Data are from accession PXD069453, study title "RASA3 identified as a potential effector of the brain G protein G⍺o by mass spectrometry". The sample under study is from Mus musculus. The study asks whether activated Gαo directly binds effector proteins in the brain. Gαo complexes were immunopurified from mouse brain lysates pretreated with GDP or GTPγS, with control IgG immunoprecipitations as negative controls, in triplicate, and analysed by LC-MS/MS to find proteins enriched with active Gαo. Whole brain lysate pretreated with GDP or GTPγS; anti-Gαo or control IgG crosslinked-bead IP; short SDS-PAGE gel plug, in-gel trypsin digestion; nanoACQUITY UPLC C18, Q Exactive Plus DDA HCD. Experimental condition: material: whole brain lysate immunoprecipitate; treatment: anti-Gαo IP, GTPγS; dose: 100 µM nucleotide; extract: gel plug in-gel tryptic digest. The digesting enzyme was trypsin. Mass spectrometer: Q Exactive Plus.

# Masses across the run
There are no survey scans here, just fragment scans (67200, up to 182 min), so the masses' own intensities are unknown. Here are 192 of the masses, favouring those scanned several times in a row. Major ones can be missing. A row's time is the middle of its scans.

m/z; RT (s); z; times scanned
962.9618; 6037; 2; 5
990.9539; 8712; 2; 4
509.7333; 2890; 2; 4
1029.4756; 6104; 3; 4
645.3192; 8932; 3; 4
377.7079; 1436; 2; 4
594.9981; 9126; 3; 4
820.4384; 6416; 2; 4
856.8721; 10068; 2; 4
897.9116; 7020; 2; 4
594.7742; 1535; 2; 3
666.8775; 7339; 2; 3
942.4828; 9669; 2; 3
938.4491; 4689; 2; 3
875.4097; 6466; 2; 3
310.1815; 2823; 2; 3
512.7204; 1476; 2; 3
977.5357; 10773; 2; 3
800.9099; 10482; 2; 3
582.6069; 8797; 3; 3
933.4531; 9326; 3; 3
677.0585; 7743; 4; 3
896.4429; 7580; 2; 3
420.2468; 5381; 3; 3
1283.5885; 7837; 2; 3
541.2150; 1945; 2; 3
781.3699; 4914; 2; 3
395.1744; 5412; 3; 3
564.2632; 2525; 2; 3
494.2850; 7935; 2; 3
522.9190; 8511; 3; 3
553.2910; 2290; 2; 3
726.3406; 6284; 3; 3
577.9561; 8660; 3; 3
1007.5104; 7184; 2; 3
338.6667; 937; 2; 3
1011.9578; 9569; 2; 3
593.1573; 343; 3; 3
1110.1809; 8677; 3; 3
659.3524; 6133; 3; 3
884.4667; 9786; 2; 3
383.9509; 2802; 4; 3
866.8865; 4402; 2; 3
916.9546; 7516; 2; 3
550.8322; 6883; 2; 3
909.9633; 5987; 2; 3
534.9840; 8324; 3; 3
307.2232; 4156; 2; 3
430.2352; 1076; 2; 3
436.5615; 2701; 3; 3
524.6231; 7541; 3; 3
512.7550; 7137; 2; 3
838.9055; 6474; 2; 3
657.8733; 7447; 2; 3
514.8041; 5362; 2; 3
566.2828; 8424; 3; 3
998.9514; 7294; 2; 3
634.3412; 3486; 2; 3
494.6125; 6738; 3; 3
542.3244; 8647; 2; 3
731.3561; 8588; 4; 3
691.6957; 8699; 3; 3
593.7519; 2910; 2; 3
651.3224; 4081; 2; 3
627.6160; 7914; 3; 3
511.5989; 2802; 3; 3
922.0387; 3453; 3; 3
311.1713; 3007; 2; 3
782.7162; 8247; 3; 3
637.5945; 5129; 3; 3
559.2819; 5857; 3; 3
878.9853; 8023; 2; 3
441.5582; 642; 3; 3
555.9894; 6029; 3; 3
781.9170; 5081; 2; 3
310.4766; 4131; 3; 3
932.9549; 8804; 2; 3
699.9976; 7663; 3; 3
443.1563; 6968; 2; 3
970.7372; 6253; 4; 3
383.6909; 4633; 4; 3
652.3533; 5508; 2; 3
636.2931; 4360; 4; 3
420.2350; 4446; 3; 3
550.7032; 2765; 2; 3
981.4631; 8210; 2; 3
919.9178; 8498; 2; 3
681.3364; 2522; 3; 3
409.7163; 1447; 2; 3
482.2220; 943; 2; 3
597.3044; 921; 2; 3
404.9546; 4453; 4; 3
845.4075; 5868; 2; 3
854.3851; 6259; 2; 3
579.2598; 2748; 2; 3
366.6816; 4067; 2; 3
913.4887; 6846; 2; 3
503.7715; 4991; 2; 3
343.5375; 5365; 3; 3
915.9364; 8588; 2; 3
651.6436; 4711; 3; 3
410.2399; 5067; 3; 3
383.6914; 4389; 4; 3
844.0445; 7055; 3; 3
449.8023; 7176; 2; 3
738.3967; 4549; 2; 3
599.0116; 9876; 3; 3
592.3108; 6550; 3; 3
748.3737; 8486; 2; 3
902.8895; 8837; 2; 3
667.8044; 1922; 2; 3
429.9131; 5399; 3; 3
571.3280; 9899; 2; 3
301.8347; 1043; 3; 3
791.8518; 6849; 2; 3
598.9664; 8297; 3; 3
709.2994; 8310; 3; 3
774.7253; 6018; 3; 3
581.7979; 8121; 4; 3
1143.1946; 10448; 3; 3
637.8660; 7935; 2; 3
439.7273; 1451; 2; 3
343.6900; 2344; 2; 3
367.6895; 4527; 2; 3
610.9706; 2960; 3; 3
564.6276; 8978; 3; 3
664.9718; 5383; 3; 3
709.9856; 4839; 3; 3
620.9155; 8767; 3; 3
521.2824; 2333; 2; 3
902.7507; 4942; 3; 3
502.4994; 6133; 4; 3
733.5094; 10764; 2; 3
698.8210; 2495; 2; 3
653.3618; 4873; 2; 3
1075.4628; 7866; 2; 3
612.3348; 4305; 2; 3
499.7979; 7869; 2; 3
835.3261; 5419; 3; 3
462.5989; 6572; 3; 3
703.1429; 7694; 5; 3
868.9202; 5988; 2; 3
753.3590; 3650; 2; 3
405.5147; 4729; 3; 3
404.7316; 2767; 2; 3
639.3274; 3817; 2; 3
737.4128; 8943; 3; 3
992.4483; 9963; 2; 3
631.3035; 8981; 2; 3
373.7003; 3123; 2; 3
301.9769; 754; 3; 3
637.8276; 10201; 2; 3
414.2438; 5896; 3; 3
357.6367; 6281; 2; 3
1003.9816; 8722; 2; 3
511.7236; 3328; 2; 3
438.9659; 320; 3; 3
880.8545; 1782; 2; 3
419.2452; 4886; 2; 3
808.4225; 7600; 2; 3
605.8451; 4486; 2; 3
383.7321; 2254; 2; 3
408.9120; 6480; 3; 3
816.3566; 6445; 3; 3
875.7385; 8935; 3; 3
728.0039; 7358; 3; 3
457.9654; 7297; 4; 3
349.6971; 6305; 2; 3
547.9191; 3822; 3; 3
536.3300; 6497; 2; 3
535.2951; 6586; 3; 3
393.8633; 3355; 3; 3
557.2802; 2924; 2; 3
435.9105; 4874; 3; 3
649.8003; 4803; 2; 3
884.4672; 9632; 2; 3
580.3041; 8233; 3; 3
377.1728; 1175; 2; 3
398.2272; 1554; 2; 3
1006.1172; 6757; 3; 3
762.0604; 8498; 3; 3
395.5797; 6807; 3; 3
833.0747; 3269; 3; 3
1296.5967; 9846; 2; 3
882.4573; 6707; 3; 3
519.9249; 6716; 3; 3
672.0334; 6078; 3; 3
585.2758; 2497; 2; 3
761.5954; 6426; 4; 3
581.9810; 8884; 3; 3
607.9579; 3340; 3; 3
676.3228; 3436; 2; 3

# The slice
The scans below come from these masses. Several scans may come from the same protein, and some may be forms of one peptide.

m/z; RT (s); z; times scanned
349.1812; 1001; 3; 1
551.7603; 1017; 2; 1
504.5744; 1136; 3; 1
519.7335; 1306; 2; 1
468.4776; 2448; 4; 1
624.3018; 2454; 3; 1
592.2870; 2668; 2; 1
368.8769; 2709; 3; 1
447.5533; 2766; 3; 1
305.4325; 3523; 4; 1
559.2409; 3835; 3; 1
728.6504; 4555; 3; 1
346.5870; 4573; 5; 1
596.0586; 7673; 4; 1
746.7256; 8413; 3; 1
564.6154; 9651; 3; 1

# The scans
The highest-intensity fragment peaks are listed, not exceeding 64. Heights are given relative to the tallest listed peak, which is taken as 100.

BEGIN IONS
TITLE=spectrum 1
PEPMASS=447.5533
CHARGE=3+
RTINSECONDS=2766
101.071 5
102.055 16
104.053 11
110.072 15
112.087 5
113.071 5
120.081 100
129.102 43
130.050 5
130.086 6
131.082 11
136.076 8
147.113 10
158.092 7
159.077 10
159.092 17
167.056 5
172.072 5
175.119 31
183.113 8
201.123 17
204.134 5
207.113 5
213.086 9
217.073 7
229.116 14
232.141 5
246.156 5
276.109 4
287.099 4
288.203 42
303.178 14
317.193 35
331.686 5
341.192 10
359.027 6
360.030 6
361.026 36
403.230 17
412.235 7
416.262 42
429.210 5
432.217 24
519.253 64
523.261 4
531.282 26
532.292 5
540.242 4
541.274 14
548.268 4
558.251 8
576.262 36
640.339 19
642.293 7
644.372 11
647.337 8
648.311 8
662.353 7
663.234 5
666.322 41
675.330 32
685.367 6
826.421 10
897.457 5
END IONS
Ions assigned: 120.08 is imm. F, 519.25 is y_5, 666.32 is y_6, 576.26 is b_6, 317.19 is y_3, 675.33 is b_7, 175.12 is y_1, 432.22 is y_4, 201.12 is EV-CO internal, 102.06 is imm. E, 229.12 is EV internal, 647.34 is a_7, 648.31 is y_6-H2O, 558.25 is b_6-H2O, 158.09 is y_1-NH3, 112.09 is imm. R-NH3, 246.16 is y_2, 429.21 is b_5-H2O, 548.27 is a_6
Putative IDs: {"KGSSSEVFSDAAR": 0.99}

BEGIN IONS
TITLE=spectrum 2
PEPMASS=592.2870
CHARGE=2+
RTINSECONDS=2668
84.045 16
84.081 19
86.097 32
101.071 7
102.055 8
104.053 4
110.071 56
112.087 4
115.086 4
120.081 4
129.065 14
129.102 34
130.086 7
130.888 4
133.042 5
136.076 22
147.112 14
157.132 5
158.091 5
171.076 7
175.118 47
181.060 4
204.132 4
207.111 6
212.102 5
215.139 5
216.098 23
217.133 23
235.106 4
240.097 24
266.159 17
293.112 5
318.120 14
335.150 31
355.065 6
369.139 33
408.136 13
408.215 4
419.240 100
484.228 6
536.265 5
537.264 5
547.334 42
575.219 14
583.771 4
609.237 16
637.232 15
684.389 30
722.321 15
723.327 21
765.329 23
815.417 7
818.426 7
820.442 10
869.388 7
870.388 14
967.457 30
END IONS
Ions assigned: 419.24 is y_3, 110.07 is imm. H, 175.12 is y_1, 547.33 is y_4, 369.14 is b_3, 684.39 is y_5, 240.10 is b_2, 765.33 is b_6, 84.08 is imm. K-NH3, 266.16 is HK internal, 84.05 is a_1, 637.23 is b_5, 102.06 is imm. E, 101.07 is imm. Q, 158.09 is y_1-NH3, 212.10 is a_2, 408.22 is y_6^2+, 583.77 is precursor-NH3^2+, 104.05 is imm. M, 120.08 is imm. F, 112.09 is imm. R-NH3
Putative IDs: {"[Gln->pyro-Glu]-QQEMHKPFR": 0.99}

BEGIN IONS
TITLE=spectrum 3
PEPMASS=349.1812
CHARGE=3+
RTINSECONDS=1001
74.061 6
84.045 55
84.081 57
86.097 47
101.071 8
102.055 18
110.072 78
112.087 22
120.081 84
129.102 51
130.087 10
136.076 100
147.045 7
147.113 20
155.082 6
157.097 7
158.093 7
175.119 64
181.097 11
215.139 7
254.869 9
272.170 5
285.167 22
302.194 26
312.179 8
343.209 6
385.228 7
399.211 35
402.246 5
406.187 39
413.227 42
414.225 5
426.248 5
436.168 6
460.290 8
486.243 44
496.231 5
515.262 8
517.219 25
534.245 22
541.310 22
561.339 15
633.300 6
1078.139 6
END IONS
Ions assigned: 120.08 is imm. F, 110.07 is imm. H, 175.12 is y_1, 84.05 is imm. Q-NH3, 486.24 is y_4, 413.23 is b_3, 399.21 is y_3, 285.17 is b_2, 112.09 is imm. R-NH3, 312.18 is y_2, 101.07 is imm. Q, 385.23 is a_3, 158.09 is y_1-NH3
Putative IDs: {"RQQFSSHR": 0.99}

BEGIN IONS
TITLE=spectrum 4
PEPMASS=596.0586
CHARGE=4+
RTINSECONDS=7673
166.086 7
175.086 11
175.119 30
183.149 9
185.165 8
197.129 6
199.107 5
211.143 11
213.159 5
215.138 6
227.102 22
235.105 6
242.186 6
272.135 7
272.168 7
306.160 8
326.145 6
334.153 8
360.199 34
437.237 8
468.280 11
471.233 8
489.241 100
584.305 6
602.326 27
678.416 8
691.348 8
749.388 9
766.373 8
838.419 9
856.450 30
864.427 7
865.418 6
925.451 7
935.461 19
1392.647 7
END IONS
Ions assigned: 489.24 is y_4, 360.20 is y_3, 175.12 is y_1, 602.33 is y_5, 227.10 is PE internal, 935.46 is y_8, 468.28 is b_4, 211.14 is LP internal, 183.15 is LP-CO internal, 749.39 is y_6, 678.42 is b_6, 471.23 is y_4-H2O, 437.24 is LPEP internal, 864.43 is y_7, 272.14 is y_2-NH3, 235.11 is YA internal, 584.31 is PEPLF internal, 242.19 is b_2, 199.11 is PE-CO internal
Putative IDs: {"KLPEPLFTNDKYADFIEANR": 0.99}

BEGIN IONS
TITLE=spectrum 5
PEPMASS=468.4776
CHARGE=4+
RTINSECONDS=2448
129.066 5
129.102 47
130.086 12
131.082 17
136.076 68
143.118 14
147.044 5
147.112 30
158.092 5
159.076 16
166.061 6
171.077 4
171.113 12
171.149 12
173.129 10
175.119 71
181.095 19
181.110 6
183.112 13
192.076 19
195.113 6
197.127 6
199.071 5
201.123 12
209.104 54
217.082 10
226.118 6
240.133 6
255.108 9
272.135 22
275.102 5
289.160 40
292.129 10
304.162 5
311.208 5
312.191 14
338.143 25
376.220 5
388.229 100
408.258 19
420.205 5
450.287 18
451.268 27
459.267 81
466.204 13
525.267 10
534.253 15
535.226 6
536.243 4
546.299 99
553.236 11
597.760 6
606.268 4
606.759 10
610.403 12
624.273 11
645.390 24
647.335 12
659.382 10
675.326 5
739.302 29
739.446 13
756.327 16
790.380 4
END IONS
Ions assigned: 388.23 is y_3, 546.30 is y_5, 459.27 is y_4, 175.12 is y_1, 209.10 is b_2, 289.16 is y_2, 739.30 is b_7, 338.14 is b_3, 272.14 is y_2-NH3, 131.08 is SA-CO internal, 159.08 is SA internal, 143.12 is AV-CO internal, 183.11 is LS-H2O internal, 466.20 is b_4, 201.12 is LS internal, 171.11 is AV internal, 624.27 is b_6, 553.24 is b_5, 606.76 is b_11^2+, 217.08 is ES internal, 173.13 is LS-CO internal, 659.38 is y_6, 535.23 is b_5-H2O, 181.11 is a_2, 158.09 is y_1-NH3, 199.07 is ES-H2O internal, 606.27 is b_6-H2O
Putative IDs: {"AHEQSADKESELSAVNR": 0.99}

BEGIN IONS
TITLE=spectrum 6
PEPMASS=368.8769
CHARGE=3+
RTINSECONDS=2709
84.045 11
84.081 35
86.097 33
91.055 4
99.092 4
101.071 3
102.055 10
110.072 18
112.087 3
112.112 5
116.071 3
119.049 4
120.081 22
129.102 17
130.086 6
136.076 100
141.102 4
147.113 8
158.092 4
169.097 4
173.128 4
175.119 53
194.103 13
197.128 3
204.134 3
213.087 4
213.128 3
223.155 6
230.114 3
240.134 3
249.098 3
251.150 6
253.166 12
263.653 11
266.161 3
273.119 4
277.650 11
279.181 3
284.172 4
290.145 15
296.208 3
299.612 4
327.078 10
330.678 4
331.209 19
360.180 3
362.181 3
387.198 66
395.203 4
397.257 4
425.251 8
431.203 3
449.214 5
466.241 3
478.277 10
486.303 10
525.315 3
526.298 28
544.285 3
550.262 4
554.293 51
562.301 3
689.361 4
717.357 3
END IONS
Ions assigned: 175.12 is y_1, 84.08 is imm. K-NH3, 526.30 is b_6, 120.08 is imm. F, 331.21 is y_3, 263.65 is b_6^2+, 478.28 is y_4, 158.09 is y_1-NH3, 240.13 is PAA internal, 112.09 is imm. R-NH3, 230.11 is ATG internal, 279.18 is b_3-H2O, 562.30 is y_5-NH3
Putative IDs: {"KPAATGTFGVR": 0.85}

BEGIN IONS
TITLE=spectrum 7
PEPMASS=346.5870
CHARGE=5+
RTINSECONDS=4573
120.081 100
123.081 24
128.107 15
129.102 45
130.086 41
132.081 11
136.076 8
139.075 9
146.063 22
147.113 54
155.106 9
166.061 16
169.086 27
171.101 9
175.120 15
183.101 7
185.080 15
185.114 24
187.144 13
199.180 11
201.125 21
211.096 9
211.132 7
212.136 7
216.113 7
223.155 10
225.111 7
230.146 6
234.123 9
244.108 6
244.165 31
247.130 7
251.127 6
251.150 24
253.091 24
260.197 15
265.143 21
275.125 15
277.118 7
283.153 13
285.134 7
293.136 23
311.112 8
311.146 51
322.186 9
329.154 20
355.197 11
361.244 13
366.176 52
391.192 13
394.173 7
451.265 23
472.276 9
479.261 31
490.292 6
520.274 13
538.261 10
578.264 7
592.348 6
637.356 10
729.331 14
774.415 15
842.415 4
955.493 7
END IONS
Ions assigned: 120.08 is imm. F, 147.11 is y_1, 366.18 is IHD internal, 129.10 is y_1-H2O, 130.09 is y_1-NH3, 479.26 is b_4, 451.27 is a_4, 260.20 is y_2, 774.42 is y_6, 361.24 is y_3, 199.18 is a_2, 637.36 is y_5, 472.28 is y_4-H2O, 955.49 is b_8, 592.35 is b_5, 490.29 is y_4
Putative IDs: {"LIHDLPEHHFETLK": 0.99}

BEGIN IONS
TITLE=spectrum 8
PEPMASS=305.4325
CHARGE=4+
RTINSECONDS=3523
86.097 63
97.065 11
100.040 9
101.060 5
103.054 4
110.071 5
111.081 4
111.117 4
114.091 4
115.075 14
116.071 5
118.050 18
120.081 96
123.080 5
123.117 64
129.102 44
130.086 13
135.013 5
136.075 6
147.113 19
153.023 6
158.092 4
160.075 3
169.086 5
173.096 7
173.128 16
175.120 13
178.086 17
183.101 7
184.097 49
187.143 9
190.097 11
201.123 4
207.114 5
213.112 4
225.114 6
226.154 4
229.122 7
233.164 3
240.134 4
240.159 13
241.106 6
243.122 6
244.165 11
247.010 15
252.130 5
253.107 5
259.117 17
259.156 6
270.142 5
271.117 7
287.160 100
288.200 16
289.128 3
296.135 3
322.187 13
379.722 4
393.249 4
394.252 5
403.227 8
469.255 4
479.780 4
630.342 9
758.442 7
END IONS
Ions assigned: 120.08 is imm. F, 86.10 is imm. L/I, 129.10 is y_1-H2O, 147.11 is y_1, 130.09 is y_1-NH3, 244.17 is y_2, 630.34 is y_5, 758.44 is y_6, 226.15 is y_2-H2O, 479.78 is y_8^2+, 379.72 is y_6^2+, 233.16 is a_2
Putative IDs: {"LFSLKEEKPK": 0.99}

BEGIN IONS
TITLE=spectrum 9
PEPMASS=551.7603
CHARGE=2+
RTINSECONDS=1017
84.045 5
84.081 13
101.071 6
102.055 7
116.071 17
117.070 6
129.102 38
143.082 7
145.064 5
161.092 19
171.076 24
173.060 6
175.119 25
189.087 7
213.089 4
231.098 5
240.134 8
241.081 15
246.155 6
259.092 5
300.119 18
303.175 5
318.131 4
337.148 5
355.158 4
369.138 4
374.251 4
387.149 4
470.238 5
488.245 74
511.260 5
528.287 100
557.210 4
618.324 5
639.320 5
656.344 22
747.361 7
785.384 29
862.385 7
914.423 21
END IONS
Ions assigned: 528.29 is y_4, 785.38 is y_6, 175.12 is y_1, 171.08 is b_2-H2O, 656.34 is y_5, 914.42 is y_7, 161.09 is a_2, 300.12 is b_3-H2O, 241.08 is EE-H2O internal, 189.09 is b_2, 102.06 is imm. E, 101.07 is imm. Q, 303.18 is y_2, 259.09 is EE internal, 639.32 is y_5-NH3, 337.15 is EQP-H2O internal, 231.10 is TE internal, 84.05 is imm. E-H2O, 511.26 is y_4-NH3, 355.16 is EQP internal, 318.13 is b_3, 369.14 is EEQ-H2O internal, 557.21 is b_5-H2O, 387.15 is EEQ internal
Putative IDs: {"STEEQPQQR": 0.99}

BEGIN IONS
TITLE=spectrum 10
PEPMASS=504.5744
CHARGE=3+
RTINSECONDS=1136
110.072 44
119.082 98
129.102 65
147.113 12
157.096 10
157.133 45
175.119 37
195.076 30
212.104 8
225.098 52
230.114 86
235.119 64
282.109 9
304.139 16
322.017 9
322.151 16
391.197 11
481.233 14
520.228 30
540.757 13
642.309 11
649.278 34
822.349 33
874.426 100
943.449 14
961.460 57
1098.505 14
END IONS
Ions assigned: 874.43 is y_7, 230.11 is b_2, 235.12 is PH internal, 961.46 is y_8, 225.10 is HS internal, 110.07 is imm. H, 175.12 is y_1, 649.28 is y_5, 304.14 is SPH-H2O internal, 322.15 is SPH internal, 943.45 is y_8-H2O, 481.23 is y_8^2+, 1098.51 is y_9, 540.76 is y_9-H2O^2+, 391.20 is y_3, 212.10 is b_2-H2O
Putative IDs: {"TQSPHSPKEESER": 0.99}

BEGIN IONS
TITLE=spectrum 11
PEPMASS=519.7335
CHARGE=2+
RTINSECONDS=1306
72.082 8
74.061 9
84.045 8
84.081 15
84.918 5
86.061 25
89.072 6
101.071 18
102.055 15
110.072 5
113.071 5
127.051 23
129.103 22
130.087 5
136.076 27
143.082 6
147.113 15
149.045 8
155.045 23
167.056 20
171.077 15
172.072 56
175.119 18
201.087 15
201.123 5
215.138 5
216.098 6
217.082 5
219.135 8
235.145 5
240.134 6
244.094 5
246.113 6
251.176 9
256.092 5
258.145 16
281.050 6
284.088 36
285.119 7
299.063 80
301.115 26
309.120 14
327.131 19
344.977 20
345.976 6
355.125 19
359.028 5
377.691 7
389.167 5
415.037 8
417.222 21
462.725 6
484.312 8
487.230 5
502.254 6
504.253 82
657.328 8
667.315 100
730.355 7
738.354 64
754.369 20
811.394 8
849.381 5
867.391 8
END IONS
Ions assigned: 667.32 is y_6, 504.25 is y_5, 738.35 is y_7, 172.07 is b_2, 284.09 is b_3-NH3, 136.08 is imm. Y, 301.12 is b_3, 155.05 is b_2-NH3, 417.22 is y_4, 355.13 is b_4-NH3, 175.12 is y_1, 102.06 is imm. E, 201.09 is EA internal, 867.39 is y_8, 84.05 is imm. E-H2O, 216.10 is NE-CO internal, 849.38 is y_8-H2O, 487.23 is y_5-NH3, 244.09 is NE internal
Putative IDs: {"GNEAYSGNAR": 0.99}

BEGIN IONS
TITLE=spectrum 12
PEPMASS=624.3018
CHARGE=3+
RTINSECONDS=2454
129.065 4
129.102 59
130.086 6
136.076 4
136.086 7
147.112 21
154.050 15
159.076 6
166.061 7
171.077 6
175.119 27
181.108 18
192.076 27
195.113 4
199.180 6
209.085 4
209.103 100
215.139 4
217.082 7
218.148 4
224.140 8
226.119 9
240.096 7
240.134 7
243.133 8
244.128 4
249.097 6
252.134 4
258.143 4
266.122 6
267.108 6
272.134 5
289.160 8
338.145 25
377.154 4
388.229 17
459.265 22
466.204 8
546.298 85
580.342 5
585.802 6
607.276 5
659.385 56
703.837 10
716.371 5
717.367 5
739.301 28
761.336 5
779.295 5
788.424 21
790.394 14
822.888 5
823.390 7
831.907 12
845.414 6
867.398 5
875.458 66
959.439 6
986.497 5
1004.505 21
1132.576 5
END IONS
The same neutral mass as scan 5, at another charge and at about the same time. Shared peaks include scan 5's b_4, b_7, y_1, y_2, y_3, y_4, y_5 and y_6.
Ions assigned: 209.10 is b_2, 546.30 is y_5, 875.46 is y_8, 659.39 is y_6, 739.30 is b_7, 175.12 is y_1, 338.15 is b_3, 459.27 is y_4, 1004.51 is y_9, 788.42 is y_7, 181.11 is a_2, 388.23 is y_3, 831.91 is y_15^2+, 466.20 is b_4, 289.16 is y_2, 243.13 is EL internal, 240.13 is KE-H2O internal, 217.08 is ES internal, 823.39 is y_15-NH3^2+, 267.11 is HE internal, 249.10 is HE-H2O internal, 159.08 is SA internal, 272.13 is y_2-NH3, 986.50 is y_9-H2O, 822.89 is y_15-H2O^2+, 867.40 is b_8, 215.14 is EL-CO internal, 244.13 is DK internal, 258.14 is KE internal
Putative IDs: {"AHEQSADKESELSAVNR": 0.99}

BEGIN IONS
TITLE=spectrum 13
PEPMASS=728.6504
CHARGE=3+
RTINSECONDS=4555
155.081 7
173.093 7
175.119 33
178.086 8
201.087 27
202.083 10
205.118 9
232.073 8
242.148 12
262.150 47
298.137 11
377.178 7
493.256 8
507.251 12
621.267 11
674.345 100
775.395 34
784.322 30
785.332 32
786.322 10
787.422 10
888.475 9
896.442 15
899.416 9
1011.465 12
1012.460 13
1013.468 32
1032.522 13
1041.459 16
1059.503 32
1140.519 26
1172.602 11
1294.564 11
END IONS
Ions assigned: 674.35 is y_6, 262.15 is y_2, 775.40 is y_7, 175.12 is y_1, 201.09 is EA internal, 1032.52 is y_10, 202.08 is b_2, 888.48 is y_8, 377.18 is y_3, 173.09 is EA-CO internal
Putative IDs: {"NSEGSEASC[Carbamidomethyl]TEGSLTPSLDSR": 0.90}

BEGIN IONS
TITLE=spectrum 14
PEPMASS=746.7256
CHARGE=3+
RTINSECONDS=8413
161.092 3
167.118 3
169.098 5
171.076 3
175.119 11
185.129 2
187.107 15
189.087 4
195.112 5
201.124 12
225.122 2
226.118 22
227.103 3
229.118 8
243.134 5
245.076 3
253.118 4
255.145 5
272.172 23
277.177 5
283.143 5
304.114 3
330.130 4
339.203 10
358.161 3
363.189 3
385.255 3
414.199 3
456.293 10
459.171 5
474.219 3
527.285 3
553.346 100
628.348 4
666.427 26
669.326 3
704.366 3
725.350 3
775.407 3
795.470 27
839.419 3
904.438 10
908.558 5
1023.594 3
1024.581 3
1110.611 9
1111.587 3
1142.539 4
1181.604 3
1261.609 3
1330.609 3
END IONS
Ions assigned: 553.35 is y_5, 795.47 is y_7, 666.43 is y_6, 272.17 is y_2, 226.12 is PQ internal, 201.12 is LS internal, 175.12 is y_1, 339.20 is PQL internal, 456.29 is y_4, 1110.61 is y_10, 229.12 is DL internal, 169.10 is PA internal, 277.18 is y_5^2+, 243.13 is LE internal, 908.56 is y_8, 255.15 is y_2-NH3, 189.09 is b_2, 1330.61 is b_13, 527.29 is b_5, 1023.59 is y_9, 414.20 is b_4, 385.26 is y_3, 725.35 is b_7-H2O, 171.08 is b_2-H2O, 358.16 is DLE internal, 304.11 is TSD internal, 161.09 is a_2, 225.12 is LE-H2O internal, 185.13 is AI internal
Putative IDs: {"TSPQLSENLGTSDLELPAIPR": 0.99}

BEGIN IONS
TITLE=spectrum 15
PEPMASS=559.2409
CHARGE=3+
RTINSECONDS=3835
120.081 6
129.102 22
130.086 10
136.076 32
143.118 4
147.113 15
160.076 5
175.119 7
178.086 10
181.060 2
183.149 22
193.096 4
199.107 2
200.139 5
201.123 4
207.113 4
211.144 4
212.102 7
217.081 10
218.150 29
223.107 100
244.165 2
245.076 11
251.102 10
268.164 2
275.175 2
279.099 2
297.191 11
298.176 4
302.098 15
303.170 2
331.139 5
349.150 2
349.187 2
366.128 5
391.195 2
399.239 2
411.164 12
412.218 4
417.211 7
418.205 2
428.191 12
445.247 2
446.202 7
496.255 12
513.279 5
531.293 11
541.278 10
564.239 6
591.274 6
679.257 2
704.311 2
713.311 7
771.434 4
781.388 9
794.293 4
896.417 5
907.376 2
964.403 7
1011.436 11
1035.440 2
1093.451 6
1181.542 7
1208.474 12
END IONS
Ions assigned: 223.11 is a_2, 136.08 is imm. Y, 218.15 is y_2, 129.10 is y_1-H2O, 302.10 is DEG internal, 147.11 is y_1, 1011.44 is y_8, 245.08 is DE internal, 217.08 is DE-CO internal, 251.10 is b_2, 130.09 is y_1-NH3, 781.39 is y_6, 1181.54 is y_10, 713.31 is y_12^2+, 591.27 is y_10^2+, 564.24 is DYRE internal, 896.42 is y_7, 200.14 is y_2-H2O, 366.13 is b_3, 201.12 is y_2-NH3, 391.20 is y_6^2+, 279.10 is YD internal
Putative IDs: {"SYDEGLDDYREDAK": 0.99}

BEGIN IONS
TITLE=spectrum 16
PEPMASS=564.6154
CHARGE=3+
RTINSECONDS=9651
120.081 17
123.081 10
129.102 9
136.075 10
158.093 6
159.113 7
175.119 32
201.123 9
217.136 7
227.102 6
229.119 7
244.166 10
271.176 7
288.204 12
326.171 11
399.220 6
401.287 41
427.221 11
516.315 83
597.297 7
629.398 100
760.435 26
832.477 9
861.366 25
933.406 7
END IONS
Ions assigned: 629.40 is y_5, 516.32 is y_4, 401.29 is y_3, 175.12 is y_1, 760.44 is y_6, 861.37 is b_8, 288.20 is y_2, 427.22 is b_4, 326.17 is PEV internal, 201.12 is EV-CO internal, 229.12 is EV internal, 271.18 is y_2-NH3, 158.09 is y_1-NH3, 227.10 is PE internal
Putative IDs: {"TPEVSTMDAMLDLIR": 0.99}

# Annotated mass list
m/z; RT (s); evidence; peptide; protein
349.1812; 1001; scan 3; RQQFSSHR; Arhgap21
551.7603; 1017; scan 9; STEEQPQQR; Maip1
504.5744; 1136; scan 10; TQSPHSPKEESER; Arhgap21
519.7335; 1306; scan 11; GNEAYSGNAR; Arhgap21
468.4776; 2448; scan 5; AHEQSADKESELSAVNR; Arhgap21
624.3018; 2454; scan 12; AHEQSADKESELSAVNR; Arhgap21
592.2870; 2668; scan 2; [Gln->pyro-Glu]-QQEMHKPFR; Arhgap21
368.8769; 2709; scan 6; KPAATGTFGVR; Arhgap21
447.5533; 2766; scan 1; KGSSSEVFSDAAR; Arhgap21
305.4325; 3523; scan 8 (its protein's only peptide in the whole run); LFSLKEEKPK; Arl6ip1 (rests on one peptide)
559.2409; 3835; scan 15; SYDEGLDDYREDAK; Arhgap21
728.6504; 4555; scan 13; NSEGSEASC[Carbamidomethyl]TEGSLTPSLDSR; Arhgap21
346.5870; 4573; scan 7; LIHDLPEHHFETLK; Arhgap21
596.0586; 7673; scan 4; KLPEPLFTNDKYADFIEANR; Arhgap21
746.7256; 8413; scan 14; TSPQLSENLGTSDLELPAIPR; Arhgap21
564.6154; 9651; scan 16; TPEVSTMDAMLDLIR; Slc1a1

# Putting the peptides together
- Scans 1, 2, 3, 4, 5, 6, 7, 10, 11, 12, 13, 14 and 15: 12 peptides of Rho GTPase-activating protein 21 (Arhgap21, Q6DFV3). These scans cover residues 181-190, 541-549, 686-706, 875-888, 916-928, 1088-1100, 1132-1142, 1223-1242, 1256-1269, 1655-1683 and 1808-1824 of its 1945 residues.